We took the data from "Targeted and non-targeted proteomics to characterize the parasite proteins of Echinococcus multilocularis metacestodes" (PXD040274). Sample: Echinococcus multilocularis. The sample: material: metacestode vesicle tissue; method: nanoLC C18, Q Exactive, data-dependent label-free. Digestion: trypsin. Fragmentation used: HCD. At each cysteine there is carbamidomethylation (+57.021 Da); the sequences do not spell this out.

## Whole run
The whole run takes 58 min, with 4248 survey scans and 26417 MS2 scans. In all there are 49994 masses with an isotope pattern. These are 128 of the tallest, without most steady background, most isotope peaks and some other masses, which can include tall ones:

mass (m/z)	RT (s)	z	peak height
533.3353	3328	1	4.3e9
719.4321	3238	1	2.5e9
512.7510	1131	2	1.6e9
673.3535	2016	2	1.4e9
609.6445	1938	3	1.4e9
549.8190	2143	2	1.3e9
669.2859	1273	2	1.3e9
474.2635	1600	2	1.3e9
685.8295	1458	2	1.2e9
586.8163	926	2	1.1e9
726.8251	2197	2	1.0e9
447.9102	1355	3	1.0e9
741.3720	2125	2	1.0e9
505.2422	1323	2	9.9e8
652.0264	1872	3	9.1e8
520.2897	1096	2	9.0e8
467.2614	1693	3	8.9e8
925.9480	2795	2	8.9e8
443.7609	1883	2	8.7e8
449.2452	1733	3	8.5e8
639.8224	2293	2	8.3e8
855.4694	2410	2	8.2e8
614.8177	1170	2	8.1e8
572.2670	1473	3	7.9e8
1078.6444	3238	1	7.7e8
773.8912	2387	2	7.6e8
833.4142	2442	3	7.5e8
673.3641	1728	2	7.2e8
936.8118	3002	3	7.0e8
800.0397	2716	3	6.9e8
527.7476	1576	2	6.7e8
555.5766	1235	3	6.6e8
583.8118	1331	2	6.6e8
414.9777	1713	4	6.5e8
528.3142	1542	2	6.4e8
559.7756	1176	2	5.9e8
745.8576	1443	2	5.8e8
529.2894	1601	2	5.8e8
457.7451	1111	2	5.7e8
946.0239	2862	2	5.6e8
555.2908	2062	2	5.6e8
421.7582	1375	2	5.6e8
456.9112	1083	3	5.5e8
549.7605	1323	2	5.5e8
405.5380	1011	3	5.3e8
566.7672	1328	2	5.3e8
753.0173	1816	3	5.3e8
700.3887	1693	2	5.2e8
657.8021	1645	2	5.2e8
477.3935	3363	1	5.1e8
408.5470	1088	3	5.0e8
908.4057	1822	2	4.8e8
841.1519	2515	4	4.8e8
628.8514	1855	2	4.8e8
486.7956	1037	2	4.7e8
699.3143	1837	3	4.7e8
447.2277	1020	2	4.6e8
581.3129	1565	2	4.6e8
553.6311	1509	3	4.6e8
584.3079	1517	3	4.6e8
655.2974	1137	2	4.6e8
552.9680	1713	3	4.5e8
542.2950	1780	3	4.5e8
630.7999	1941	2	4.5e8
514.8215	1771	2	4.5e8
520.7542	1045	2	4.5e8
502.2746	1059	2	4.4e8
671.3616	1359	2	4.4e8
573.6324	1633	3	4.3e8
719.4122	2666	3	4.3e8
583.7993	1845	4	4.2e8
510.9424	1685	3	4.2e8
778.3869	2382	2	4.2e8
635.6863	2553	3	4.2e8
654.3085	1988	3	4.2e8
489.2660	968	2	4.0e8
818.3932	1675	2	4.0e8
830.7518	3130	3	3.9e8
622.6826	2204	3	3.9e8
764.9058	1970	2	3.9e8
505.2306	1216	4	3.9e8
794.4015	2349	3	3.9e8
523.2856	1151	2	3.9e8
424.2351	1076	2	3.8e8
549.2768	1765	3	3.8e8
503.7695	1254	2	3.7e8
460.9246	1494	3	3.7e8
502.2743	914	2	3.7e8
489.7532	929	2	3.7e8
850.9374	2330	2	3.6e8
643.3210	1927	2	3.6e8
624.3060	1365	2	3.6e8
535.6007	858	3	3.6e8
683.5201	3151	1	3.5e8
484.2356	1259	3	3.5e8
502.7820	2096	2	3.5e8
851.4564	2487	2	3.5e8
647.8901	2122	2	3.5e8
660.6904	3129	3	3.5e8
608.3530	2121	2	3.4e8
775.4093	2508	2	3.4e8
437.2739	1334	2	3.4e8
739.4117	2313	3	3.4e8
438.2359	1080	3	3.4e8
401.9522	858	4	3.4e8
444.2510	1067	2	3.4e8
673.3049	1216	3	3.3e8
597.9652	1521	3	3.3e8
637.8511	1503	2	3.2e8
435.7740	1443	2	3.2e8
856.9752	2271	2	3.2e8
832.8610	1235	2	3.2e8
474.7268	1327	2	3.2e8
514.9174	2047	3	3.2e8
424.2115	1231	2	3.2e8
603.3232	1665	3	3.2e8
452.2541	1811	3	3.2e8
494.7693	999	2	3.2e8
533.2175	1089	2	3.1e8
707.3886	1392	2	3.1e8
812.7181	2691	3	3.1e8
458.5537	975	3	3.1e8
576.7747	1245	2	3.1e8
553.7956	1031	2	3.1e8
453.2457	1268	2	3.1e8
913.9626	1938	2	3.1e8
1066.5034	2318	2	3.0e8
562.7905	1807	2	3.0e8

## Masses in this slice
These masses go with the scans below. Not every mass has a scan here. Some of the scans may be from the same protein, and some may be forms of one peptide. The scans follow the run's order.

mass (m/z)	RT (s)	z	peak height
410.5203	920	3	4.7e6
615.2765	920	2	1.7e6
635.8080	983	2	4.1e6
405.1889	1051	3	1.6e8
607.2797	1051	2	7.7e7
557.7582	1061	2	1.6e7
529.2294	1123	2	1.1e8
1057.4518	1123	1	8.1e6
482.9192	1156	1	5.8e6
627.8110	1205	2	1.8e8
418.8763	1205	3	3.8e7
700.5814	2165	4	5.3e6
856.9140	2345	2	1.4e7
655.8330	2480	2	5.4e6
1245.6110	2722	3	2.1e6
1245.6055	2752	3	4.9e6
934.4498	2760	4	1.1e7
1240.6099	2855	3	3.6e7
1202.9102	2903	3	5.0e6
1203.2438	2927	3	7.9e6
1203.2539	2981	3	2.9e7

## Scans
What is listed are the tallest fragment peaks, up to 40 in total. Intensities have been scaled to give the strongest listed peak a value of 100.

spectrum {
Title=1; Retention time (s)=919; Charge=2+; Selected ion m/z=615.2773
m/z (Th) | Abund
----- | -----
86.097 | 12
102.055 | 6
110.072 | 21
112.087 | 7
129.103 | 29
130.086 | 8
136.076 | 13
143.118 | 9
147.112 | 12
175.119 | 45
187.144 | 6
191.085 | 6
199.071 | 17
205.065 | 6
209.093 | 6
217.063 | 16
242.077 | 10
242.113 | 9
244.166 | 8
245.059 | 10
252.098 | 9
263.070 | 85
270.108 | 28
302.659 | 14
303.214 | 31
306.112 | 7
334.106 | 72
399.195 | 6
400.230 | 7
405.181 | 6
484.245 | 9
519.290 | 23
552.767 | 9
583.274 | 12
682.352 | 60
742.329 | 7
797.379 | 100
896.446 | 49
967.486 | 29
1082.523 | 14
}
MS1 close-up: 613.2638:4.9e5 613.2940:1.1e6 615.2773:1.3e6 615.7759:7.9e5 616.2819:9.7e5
Peak assignments:
102.06: imm(E)
112.09: imm(R-NH3)
136.08: imm(Y)
175.12: y1
199.07: b2-CH4SO
245.06: b2-H2O
263.07: b2
270.11: b3-CH4SO
303.21: y2
306.11: a3
334.11: b3
399.20: y6++
484.25: y8++
519.29: y4
583.27: prec-CH4SO++
682.35: y5
797.38: y6
896.45: y7
967.49: y8
Suggested sequence: M[+15.9949]DAVDYSEKR
Conf.: high
Protein: Elongation factor 1-alpha (EmuJ_000982200, A0A068YIV7)

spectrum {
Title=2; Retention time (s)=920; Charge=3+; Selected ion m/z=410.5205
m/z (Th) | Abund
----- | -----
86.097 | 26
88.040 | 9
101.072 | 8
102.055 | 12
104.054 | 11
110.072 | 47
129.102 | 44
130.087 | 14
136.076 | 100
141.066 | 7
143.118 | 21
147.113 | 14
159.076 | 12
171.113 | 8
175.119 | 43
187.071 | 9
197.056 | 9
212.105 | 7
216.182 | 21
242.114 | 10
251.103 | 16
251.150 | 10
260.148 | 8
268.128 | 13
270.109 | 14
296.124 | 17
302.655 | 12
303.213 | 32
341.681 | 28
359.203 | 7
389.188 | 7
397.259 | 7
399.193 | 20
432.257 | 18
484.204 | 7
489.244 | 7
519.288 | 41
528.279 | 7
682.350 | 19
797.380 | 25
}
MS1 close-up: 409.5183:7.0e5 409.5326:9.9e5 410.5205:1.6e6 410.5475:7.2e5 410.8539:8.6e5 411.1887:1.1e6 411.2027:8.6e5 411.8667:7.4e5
The same neutral mass as scan 1, in a different charge state and at about the same time. The peaks in common include scan 1's y1, y2, y4, y5, y6 and y6++.
Peak assignments:
88.04: imm(D)
102.06: imm(E)
104.05: imm(M)
136.08: imm(Y)
143.12: internal AV-CO
159.08: internal DA-CO
171.11: internal AV
175.12: y1
187.07: internal DA
251.10: internal YS
260.15: y4++
270.11: b3-CH4SO
303.21: y2
341.68: y5++
389.19: prec-CH4SO+++
399.19: y6++
432.26: y3
484.20: b5-CH4SO
519.29: y4
682.35: y5
797.38: y6
Suggested sequence: M[+15.9949]DAVDYSEKR
Conf.: high
Protein: Elongation factor 1-alpha (EmuJ_000982200, A0A068YIV7)

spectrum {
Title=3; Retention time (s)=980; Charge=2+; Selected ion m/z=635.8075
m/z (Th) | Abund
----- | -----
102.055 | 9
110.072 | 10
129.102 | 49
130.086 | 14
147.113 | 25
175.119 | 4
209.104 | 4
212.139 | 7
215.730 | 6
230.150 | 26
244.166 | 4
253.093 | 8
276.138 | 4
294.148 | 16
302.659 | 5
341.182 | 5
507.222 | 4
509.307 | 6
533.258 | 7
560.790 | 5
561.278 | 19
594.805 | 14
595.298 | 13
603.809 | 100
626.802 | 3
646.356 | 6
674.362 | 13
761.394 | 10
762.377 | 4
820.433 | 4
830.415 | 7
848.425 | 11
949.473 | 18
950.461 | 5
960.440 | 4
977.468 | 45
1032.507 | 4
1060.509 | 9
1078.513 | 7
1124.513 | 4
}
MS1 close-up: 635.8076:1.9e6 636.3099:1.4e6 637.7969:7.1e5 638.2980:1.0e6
Peak assignments:
102.06: imm(E)
129.10: y1-H2O
130.09: y1-NH3
147.11: y1
230.15: y2-CH4SO
276.14: y2-H2O
294.15: y2
533.26: y5-CH4SO
561.28: b4
603.81: prec-CH4SO++
626.80: prec-H2O++
674.36: b5
761.39: b6
820.43: a7
830.42: b7-H2O
848.43: b7
949.47: a8
960.44: b8-NH3
977.47: b8
1060.51: b9-CH4SO
1124.51: b9
Suggested sequence: RFQEISSEM[+15.9949]K
Conf.: high
Protein: Elongation factor 1-alpha (EmuJ_000982200, A0A068YIV7)

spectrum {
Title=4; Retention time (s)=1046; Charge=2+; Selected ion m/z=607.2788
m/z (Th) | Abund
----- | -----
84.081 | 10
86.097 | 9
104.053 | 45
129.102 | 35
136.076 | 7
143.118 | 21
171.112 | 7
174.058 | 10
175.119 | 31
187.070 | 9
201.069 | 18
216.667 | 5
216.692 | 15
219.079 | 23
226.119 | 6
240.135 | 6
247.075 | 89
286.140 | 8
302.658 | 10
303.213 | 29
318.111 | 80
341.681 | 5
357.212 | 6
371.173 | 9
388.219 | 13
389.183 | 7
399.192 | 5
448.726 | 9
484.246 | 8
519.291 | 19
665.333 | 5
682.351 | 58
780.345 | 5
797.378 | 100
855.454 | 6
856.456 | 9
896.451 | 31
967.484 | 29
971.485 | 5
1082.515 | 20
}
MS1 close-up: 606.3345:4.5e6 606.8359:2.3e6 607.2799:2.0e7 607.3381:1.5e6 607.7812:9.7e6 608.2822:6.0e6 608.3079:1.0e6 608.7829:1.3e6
Relative to scan 2, this peptide measures about 16.00 Da lighter. Recurring here: that scan's y1, y2, y4, y5, y5++, y6 and y6++.
Peak assignments:
84.08: imm(K-NH3)
104.05: imm(M)
136.08: imm(Y)
143.12: internal AV-CO
171.11: internal AV
175.12: y1
187.07: internal DA
219.08: a2
247.08: b2
286.14: internal DAV
303.21: y2
318.11: b3
341.68: y5++
399.19: y6++
448.73: y7++
484.25: y8++
519.29: y4
682.35: y5
780.35: y6-NH3
797.38: y6
896.45: y7
967.48: y8
1082.52: y9
Suggested sequence: MDAVDYSEKR
Conf.: high
Protein: Elongation factor 1-alpha (EmuJ_000982200, A0A068YIV7)

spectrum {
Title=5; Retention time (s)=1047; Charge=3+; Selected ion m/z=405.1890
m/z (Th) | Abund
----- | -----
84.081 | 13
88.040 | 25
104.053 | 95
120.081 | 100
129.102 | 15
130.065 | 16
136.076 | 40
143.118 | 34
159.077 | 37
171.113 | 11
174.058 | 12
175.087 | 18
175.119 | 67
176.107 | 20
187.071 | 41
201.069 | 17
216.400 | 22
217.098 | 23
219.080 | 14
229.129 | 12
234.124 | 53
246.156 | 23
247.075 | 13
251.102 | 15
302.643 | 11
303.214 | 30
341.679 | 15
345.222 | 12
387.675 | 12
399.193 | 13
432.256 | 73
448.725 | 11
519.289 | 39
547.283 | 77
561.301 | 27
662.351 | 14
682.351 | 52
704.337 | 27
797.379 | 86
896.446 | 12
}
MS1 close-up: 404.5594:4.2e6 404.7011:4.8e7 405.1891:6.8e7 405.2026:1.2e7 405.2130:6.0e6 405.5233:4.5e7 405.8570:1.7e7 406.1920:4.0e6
Same neutral mass as scan 4, in a different charge state and at about the same time. Shared peaks include scan 4's y2, y4, y5, y5++, y6, y6++, y7 and y7++.
Peak assignments:
84.08: imm(K-NH3)
88.04: imm(D)
104.05: imm(M)
136.08: imm(Y)
143.12: internal AV-CO
159.08: internal DA-CO
171.11: internal AV
175.12: y1
187.07: internal DA
219.08: a2
247.08: b2
251.10: internal YS
303.21: y2
341.68: y5++
399.19: y6++
432.26: y3
448.73: y7++
519.29: y4
682.35: y5
797.38: y6
896.45: y7
Suggested sequence: MDAVDYSEKR
Conf.: high
Protein: Elongation factor 1-alpha (EmuJ_000982200, A0A068YIV7)

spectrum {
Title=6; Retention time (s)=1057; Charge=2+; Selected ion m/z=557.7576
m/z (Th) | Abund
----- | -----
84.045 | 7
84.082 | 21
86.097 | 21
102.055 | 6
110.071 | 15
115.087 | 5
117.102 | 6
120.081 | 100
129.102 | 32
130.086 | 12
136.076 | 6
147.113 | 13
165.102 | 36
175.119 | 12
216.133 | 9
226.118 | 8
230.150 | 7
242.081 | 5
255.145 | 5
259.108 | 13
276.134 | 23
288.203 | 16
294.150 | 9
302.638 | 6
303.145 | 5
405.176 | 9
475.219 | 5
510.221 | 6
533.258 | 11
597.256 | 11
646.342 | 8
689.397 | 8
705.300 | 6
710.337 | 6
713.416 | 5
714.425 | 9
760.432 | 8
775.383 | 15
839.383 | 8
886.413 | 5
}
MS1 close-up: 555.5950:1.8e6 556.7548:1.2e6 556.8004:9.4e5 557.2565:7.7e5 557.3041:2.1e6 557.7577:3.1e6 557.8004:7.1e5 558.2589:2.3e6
Relative to scan 3, the neutral mass is about 156.10 Da lighter. Recurring here: scan 3's y1 and y2. Shifted by that mass: scan 3's b4 to 405.18 (b3 here).
Peak assignments:
84.05: imm(E-H2O)
84.08: imm(K-NH3)
86.10: imm(L/I)
102.06: imm(E)
120.08: imm(F)
129.10: y1-H2O
130.09: y1-NH3
147.11: y1
230.15: y2-CH4SO
259.11: b2-NH3
276.13: b2
294.15: y2
405.18: b3
475.22: y8-H2O++
510.22: y4
533.26: y5-CH4SO
597.26: y5
646.34: y6-CH4SO
710.34: y6
775.38: y7-CH4SO
839.38: y7
Suggested sequence: FQEISSEM[+15.9949]K
Conf.: high
Protein: Elongation factor 1-alpha (EmuJ_000982200, A0A068YIV7)

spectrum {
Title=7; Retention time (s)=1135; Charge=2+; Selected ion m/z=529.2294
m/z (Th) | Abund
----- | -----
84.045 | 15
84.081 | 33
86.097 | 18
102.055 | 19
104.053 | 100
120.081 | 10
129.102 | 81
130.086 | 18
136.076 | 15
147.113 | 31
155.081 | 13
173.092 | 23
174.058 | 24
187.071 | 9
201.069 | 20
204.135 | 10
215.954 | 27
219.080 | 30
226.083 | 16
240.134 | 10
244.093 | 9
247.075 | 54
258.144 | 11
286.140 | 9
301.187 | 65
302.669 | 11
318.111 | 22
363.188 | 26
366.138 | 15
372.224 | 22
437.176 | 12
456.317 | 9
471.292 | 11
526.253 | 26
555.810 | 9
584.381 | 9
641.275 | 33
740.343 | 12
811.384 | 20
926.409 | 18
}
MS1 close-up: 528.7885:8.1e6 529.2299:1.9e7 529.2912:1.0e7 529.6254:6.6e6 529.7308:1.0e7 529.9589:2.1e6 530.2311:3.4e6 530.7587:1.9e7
Compared with scan 4, this peptide measures about 156.10 Da lighter. Recurring here: scan 4's b2 and b3. Shifted by that mass: that scan's y2 to 147.11 (y1 here), y4 to 363.19 (y3 here), y5 to 526.25 (y4 here), y6 to 641.28 (y5 here), y7 to 740.34 (y6 here).
Peak assignments:
84.05: imm(E-H2O)
84.08: imm(K-NH3)
102.06: imm(E)
104.05: imm(M)
129.10: y1-H2O
130.09: y1-NH3
136.08: imm(Y)
147.11: y1
187.07: internal DA
219.08: a2
247.08: b2
258.14: y2-H2O
286.14: internal DAV
318.11: b3
363.19: y3
526.25: y4
641.28: y5
740.34: y6
811.38: y7
926.41: y8
Suggested sequence: MDAVDYSEK
Conf.: high
Protein: Elongation factor 1-alpha (EmuJ_000982200, A0A068YIV7)

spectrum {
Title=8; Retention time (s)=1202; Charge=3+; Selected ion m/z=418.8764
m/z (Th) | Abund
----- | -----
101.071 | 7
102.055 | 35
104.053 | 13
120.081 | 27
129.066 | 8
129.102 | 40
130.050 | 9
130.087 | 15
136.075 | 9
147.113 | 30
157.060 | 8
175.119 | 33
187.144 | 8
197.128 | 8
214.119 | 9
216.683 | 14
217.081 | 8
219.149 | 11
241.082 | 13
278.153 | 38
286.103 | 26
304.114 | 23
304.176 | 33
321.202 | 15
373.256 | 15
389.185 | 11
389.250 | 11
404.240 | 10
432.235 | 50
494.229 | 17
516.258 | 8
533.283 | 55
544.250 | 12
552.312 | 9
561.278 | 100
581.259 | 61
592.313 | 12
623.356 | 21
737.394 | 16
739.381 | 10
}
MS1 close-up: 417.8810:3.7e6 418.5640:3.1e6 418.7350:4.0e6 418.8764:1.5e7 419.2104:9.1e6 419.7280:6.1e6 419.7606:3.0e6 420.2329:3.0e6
Against scan 3, the neutral mass is about 15.99 Da lighter. Shared peaks include that scan's b4 and y1. Moved by the same mass: scan 3's y2 to 278.15.
Peak assignments:
101.07: imm(Q)
102.06: imm(E)
104.05: imm(M)
120.08: imm(F)
129.10: y1-H2O
130.09: y1-NH3
147.11: y1
217.08: internal SE
278.15: y2
286.10: internal SSE-H2O
304.11: internal SSE
304.18: b2
389.19: y3-H2O
404.24: a3
432.24: b3
494.23: y4
533.28: a4
544.25: b4-NH3
561.28: b4
581.26: y5
Suggested sequence: RFQEISSEMK
Conf.: high
Protein: Elongation factor 1-alpha (EmuJ_000982200, A0A068YIV7)

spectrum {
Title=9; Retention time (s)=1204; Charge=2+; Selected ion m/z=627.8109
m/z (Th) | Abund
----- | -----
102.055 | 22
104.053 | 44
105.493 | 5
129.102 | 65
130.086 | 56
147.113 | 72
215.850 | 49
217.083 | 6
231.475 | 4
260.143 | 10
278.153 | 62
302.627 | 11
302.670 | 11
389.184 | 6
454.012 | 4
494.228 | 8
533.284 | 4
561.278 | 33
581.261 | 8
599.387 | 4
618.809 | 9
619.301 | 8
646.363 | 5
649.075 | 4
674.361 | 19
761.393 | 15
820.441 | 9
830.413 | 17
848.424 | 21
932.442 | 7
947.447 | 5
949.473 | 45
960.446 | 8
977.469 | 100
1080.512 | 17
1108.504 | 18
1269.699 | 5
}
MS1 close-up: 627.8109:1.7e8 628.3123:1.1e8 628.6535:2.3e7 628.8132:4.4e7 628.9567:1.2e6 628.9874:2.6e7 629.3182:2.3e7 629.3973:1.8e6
Same neutral mass as scan 8, at another charge and at about the same time. Shared peaks include scan 8's b4, y1, y2, y4 and y5.
Peak assignments:
102.06: imm(E)
104.05: imm(M)
129.10: y1-H2O
130.09: y1-NH3
147.11: y1
217.08: internal SE
260.14: y2-H2O
278.15: y2
389.18: y3-H2O
494.23: y4
533.28: a4
561.28: b4
581.26: y5
618.81: prec-H2O++
619.30: prec-NH3++
646.36: a5
674.36: b5
761.39: b6
830.41: b7-H2O
848.42: b7
949.47: a8
960.45: b8-NH3
977.47: b8
1080.51: y9-H2O
1108.50: b9
Suggested sequence: RFQEISSEMK
Conf.: high
Protein: Elongation factor 1-alpha (EmuJ_000982200, A0A068YIV7)

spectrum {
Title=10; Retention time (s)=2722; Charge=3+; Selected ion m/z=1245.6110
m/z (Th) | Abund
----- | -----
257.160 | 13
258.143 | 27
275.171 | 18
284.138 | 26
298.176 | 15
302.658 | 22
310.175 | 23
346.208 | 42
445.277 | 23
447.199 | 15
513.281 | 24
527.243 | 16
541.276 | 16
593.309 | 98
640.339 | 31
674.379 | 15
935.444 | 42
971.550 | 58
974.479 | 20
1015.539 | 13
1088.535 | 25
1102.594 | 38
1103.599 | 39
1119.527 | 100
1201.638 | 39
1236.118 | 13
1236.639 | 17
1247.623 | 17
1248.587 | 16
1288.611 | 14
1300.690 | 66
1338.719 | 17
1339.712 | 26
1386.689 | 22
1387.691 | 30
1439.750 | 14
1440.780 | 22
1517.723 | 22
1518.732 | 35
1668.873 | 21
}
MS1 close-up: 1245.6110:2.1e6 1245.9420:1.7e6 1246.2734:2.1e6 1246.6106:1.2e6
Peak assignments:
258.14: internal ISG
298.18: internal PIS
310.18: y2
447.20: internal PWY
527.24: internal PDTVN
541.28: internal PISGW
593.31: y4
935.44: y7
1088.54: b10
1119.53: y9
1248.59: y10
1300.69: b12
Suggested sequence: KVGYNPDTVNIVPISGWVGDNM[+15.9949]LEPSPNMPWYK as its M+1 isotope
Conf.: fairly high
Protein: Elongation factor 1-alpha (EmuJ_000982200, A0A068YIV7)

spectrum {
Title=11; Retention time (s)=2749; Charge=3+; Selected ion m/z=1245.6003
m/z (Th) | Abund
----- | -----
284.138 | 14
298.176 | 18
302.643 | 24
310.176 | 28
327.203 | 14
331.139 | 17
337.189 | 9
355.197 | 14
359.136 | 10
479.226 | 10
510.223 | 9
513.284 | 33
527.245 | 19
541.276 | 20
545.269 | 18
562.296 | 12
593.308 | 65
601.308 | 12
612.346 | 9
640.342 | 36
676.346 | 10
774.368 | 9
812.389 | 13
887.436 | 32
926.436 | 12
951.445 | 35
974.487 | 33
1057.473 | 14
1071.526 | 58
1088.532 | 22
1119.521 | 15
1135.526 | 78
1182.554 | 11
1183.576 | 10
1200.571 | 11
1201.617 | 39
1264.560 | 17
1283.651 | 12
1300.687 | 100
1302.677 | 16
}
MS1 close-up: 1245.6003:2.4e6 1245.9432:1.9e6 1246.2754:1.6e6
Peak assignments:
284.14: internal PW
298.18: internal PIS
310.18: y2
327.20: internal VNI
331.14: internal SGW
355.20: internal PISG
359.14: internal PNM[+15.9949]
479.23: y3-NH3
527.25: internal PDTVN
541.28: internal PISGW
545.27: b5-NH3
562.30: b5
593.31: y4
601.31: b11++
640.34: internal PISGWV
676.35: y5-CH4SO
774.37: b7
887.44: y7-CH4SO
951.45: y7
974.49: b9
1071.53: b10-NH3
1088.53: b10
1135.53: y9
1200.57: y10-CH4SO
1201.62: b11
1264.56: y10
1283.65: b12-NH3
1300.69: b12
Suggested sequence: KVGYNPDTVNIVPISGWVGDN[+0.9840]MLEPSPNM[+15.9949]PWYK
Conf.: medium
Alternative assignments: KVGYNPDTVNIVPISGWVGDNMLEPSPNM[+15.9949]PWYK as its M+1 isotope (very low)
The extra dalton could be deamidation or an isotope peak.
Protein: Elongation factor 1-alpha (EmuJ_000982200, A0A068YIV7)

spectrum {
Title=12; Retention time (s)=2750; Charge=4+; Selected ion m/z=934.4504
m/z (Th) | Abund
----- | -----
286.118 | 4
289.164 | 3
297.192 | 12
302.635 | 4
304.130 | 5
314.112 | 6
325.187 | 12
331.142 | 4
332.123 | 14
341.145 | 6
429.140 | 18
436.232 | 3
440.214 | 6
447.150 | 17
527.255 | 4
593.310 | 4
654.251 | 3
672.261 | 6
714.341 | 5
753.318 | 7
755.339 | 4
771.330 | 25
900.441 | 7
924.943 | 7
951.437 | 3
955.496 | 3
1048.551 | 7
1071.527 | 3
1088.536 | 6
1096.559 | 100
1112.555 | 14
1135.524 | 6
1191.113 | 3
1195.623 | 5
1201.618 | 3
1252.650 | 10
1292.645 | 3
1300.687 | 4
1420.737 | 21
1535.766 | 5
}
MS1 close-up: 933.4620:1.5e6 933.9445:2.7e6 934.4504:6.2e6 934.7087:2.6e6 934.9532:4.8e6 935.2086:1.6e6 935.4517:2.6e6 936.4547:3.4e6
Peak assignments:
593.31: y4
951.44: y7
1071.53: y9-CH4SO
1088.54: b10
1135.52: y9
1201.62: b11
1300.69: b12
Suggested sequence: KVGYNPDTVNIVPISGWVGDN[+0.9840]MLEPSPNM[+15.9949]PWYK
Conf.: low
Alternative assignments: KVGYNPDTVNIVPISGWVGDNMLEPSPNM[+15.9949]PWYK as its M+1 isotope (very low)
The extra dalton could be deamidation or an isotope peak.
Protein: Elongation factor 1-alpha (EmuJ_000982200, A0A068YIV7), if the peptide is right

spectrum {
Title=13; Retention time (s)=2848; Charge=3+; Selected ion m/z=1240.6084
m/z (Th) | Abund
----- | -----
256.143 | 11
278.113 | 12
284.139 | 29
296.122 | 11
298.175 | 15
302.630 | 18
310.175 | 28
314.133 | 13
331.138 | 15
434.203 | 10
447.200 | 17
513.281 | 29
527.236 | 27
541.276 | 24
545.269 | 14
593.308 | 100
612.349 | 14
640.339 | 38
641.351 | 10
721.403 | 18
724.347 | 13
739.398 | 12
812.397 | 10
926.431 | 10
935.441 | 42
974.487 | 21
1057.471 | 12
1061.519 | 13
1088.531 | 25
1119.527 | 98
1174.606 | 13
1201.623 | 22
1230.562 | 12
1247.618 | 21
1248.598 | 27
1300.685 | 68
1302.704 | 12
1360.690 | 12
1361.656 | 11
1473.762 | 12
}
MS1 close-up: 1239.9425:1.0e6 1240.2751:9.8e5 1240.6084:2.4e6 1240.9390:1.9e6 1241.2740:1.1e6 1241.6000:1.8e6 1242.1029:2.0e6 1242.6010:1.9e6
Peak assignments:
256.14: internal PW-CO
278.11: internal YN
284.14: internal PW
296.12: internal PDT-H2O
298.18: internal PIS
310.18: y2
314.13: internal PDT
331.14: internal SGW
434.20: internal VGYN
447.20: internal PWY
541.28: internal PISGW
545.27: b5-NH3
593.31: y4
640.34: internal PISGWV
724.35: y5
935.44: y7
974.49: b9
1088.53: b10
1119.53: y9
1201.62: b11
1230.56: y10-H2O
1300.69: b12
1361.66: y11
Suggested sequence: KVGYNPDTVNIVPISGWVGDNMLEPSPNMPWYK as its M+2 isotope
Conf.: fairly high
Alternative assignments: KVGYNPDTVNIVPISGWVGDN[+0.9840]MLEPSPNMPWYK as its M+1 isotope (very low)
The extra dalton could be deamidation or an isotope peak.
Protein: Elongation factor 1-alpha (EmuJ_000982200, A0A068YIV7)

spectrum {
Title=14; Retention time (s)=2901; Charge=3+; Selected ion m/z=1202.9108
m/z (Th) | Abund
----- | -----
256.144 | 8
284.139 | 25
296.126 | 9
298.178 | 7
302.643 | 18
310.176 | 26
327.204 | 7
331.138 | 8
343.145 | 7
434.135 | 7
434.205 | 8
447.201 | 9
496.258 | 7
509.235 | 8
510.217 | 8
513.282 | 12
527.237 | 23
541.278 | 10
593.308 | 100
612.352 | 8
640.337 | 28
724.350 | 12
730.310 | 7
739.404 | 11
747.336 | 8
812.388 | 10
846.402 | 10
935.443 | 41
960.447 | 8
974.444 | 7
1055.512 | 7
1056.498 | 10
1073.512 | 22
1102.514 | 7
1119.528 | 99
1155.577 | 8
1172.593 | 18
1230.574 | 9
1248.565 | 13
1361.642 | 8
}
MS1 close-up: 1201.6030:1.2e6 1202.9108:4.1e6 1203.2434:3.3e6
Peak assignments:
256.14: internal PW-CO
284.14: internal PW
298.18: internal PIS
310.18: y2
327.20: internal VNI
331.14: internal SGW
343.15: internal PNM
434.14: internal GDNM[+15.9949]
434.21: b4
447.20: internal PWY
496.26: y3
541.28: internal PISGW
593.31: y4
724.35: y5
730.31: b7-NH3
747.34: b7
846.40: b8
935.44: y7
960.45: b9
1055.51: b10-H2O
1056.50: b10-NH3
1073.51: b10
1102.51: y9-NH3
1119.53: y9
1155.58: b11-NH3
1172.59: b11
1230.57: y10-H2O
1248.57: y10
1361.64: y11
Suggested sequence: VGYNPDTVNIVPISGWVGDNM[+15.9949]LEPSPNMPWYK as its M+1 isotope
Conf.: fairly high
Protein: Elongation factor 1-alpha (EmuJ_000982200, A0A068YIV7)

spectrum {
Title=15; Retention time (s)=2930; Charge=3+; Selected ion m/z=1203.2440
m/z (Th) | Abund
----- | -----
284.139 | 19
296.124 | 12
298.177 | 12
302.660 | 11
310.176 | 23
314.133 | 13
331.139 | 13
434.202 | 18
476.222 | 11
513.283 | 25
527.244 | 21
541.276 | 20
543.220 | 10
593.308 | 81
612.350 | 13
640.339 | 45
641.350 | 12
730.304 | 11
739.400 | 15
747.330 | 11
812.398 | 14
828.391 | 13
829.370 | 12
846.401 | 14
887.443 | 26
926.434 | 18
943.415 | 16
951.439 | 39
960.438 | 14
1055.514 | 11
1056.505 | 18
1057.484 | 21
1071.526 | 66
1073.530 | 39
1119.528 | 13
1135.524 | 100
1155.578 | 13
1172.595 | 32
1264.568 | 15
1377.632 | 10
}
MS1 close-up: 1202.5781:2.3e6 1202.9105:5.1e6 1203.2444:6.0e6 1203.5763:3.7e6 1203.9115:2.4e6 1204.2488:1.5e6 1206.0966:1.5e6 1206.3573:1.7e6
Peak assignments:
284.14: internal PW
296.12: internal PDT-H2O
298.18: internal PIS
310.18: y2
314.13: internal PDT
331.14: internal SGW
434.20: b4
476.22: y7++
527.24: internal PDTVN
541.28: internal PISGW
543.22: internal PSPNM[+15.9949]
593.31: y4
730.30: b7-NH3
747.33: b7
828.39: b8-H2O
829.37: b8-NH3
846.40: b8
887.44: y7-CH4SO
943.42: b9-NH3
951.44: y7
960.44: b9
1055.51: b10-H2O
1056.51: b10-NH3
1071.53: y9-CH4SO
1073.53: b10
1135.52: y9
1155.58: b11-NH3
1172.60: b11
1264.57: y10
Suggested sequence: VGYNPDTVNIVPISGWVGDNMLEPSPNM[+15.9949]PWYK as its M+2 isotope
Conf.: fairly high
Protein: Elongation factor 1-alpha (EmuJ_000982200, A0A068YIV7)

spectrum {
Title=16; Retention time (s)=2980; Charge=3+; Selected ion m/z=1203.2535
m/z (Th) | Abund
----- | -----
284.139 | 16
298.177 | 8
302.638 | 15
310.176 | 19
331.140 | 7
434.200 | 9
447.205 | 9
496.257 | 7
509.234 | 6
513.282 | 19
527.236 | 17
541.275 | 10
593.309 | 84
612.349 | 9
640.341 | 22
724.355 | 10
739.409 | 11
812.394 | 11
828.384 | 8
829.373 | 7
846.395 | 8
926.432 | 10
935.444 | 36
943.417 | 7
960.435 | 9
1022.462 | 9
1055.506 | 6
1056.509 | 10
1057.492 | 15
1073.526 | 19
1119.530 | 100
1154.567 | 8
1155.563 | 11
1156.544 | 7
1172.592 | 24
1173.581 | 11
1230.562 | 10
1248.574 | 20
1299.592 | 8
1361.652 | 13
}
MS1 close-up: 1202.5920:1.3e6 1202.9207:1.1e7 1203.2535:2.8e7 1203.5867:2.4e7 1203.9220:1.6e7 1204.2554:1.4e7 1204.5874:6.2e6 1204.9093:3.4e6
Peak assignments:
284.14: internal PW
298.18: internal PIS
310.18: y2
331.14: internal SGW
434.20: b4
447.21: internal PWY
496.26: y3
541.28: internal PISGW
593.31: y4
640.34: internal PISGWV
724.36: y5
828.38: b8-H2O
829.37: b8-NH3
846.40: b8
935.44: y7
943.42: b9-NH3
960.44: b9
1022.46: y8
1055.51: b10-H2O
1056.51: b10-NH3
1073.53: b10
1119.53: y9
1154.57: b11-H2O
1155.56: b11-NH3
1172.59: b11
1230.56: y10-H2O
1248.57: y10
1361.65: y11
Suggested sequence: VGYNPDTVNIVPISGWVGDNM[+15.9949]LEPSPNMPWYK as its M+2 isotope
Conf.: fairly high
Protein: Elongation factor 1-alpha (EmuJ_000982200, A0A068YIV7)

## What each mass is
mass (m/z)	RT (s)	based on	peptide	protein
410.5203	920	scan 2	M[+15.9949]DAVDYSEKR	Elongation factor 1-alpha (A0A068YIV7)
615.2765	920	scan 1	M[+15.9949]DAVDYSEKR	Elongation factor 1-alpha (A0A068YIV7)
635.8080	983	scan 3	RFQEISSEM[+15.9949]K	Elongation factor 1-alpha (A0A068YIV7)
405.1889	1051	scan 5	MDAVDYSEKR	Elongation factor 1-alpha (A0A068YIV7)
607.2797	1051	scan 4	MDAVDYSEKR	Elongation factor 1-alpha (A0A068YIV7)
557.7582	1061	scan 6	FQEISSEM[+15.9949]K	Elongation factor 1-alpha (A0A068YIV7)
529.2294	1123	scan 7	MDAVDYSEK	Elongation factor 1-alpha (A0A068YIV7)
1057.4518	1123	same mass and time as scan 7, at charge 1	MDAVDYSEK	Elongation factor 1-alpha (A0A068YIV7)
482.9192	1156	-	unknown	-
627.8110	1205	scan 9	RFQEISSEMK	Elongation factor 1-alpha (A0A068YIV7)
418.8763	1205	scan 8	RFQEISSEMK	Elongation factor 1-alpha (A0A068YIV7)
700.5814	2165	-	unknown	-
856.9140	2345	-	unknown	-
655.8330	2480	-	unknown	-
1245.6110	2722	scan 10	KVGYNPDTVNIVPISGWVGDNM[+15.9949]LEPSPNMPWYK as its M+1 isotope	Elongation factor 1-alpha (A0A068YIV7)
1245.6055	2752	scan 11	KVGYNPDTVNIVPISGWVGDN[+0.9840]MLEPSPNM[+15.9949]PWYK (uncertain)	Elongation factor 1-alpha (A0A068YIV7)
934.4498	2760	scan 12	KVGYNPDTVNIVPISGWVGDN[+0.9840]MLEPSPNM[+15.9949]PWYK (uncertain)	Elongation factor 1-alpha (A0A068YIV7), if the peptide is right
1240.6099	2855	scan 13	KVGYNPDTVNIVPISGWVGDNMLEPSPNMPWYK as its M+2 isotope	Elongation factor 1-alpha (A0A068YIV7)
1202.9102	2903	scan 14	VGYNPDTVNIVPISGWVGDNM[+15.9949]LEPSPNMPWYK as its M+1 isotope	Elongation factor 1-alpha (A0A068YIV7)
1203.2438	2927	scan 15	VGYNPDTVNIVPISGWVGDNMLEPSPNM[+15.9949]PWYK as its M+2 isotope	Elongation factor 1-alpha (A0A068YIV7)
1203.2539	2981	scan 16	VGYNPDTVNIVPISGWVGDNM[+15.9949]LEPSPNMPWYK as its M+2 isotope	Elongation factor 1-alpha (A0A068YIV7)

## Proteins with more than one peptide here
- Scans 1, 2, 3, 4, 5, 6, 7, 8, 9, 10, 11, 13, 14, 15 and 16: 6 peptides of Elongation factor 1-alpha (EmuJ_000982200, A0A068YIV7). These scans cover residues 182-200 and 205-237 of its 475 residues. Scan 12 may belong here too.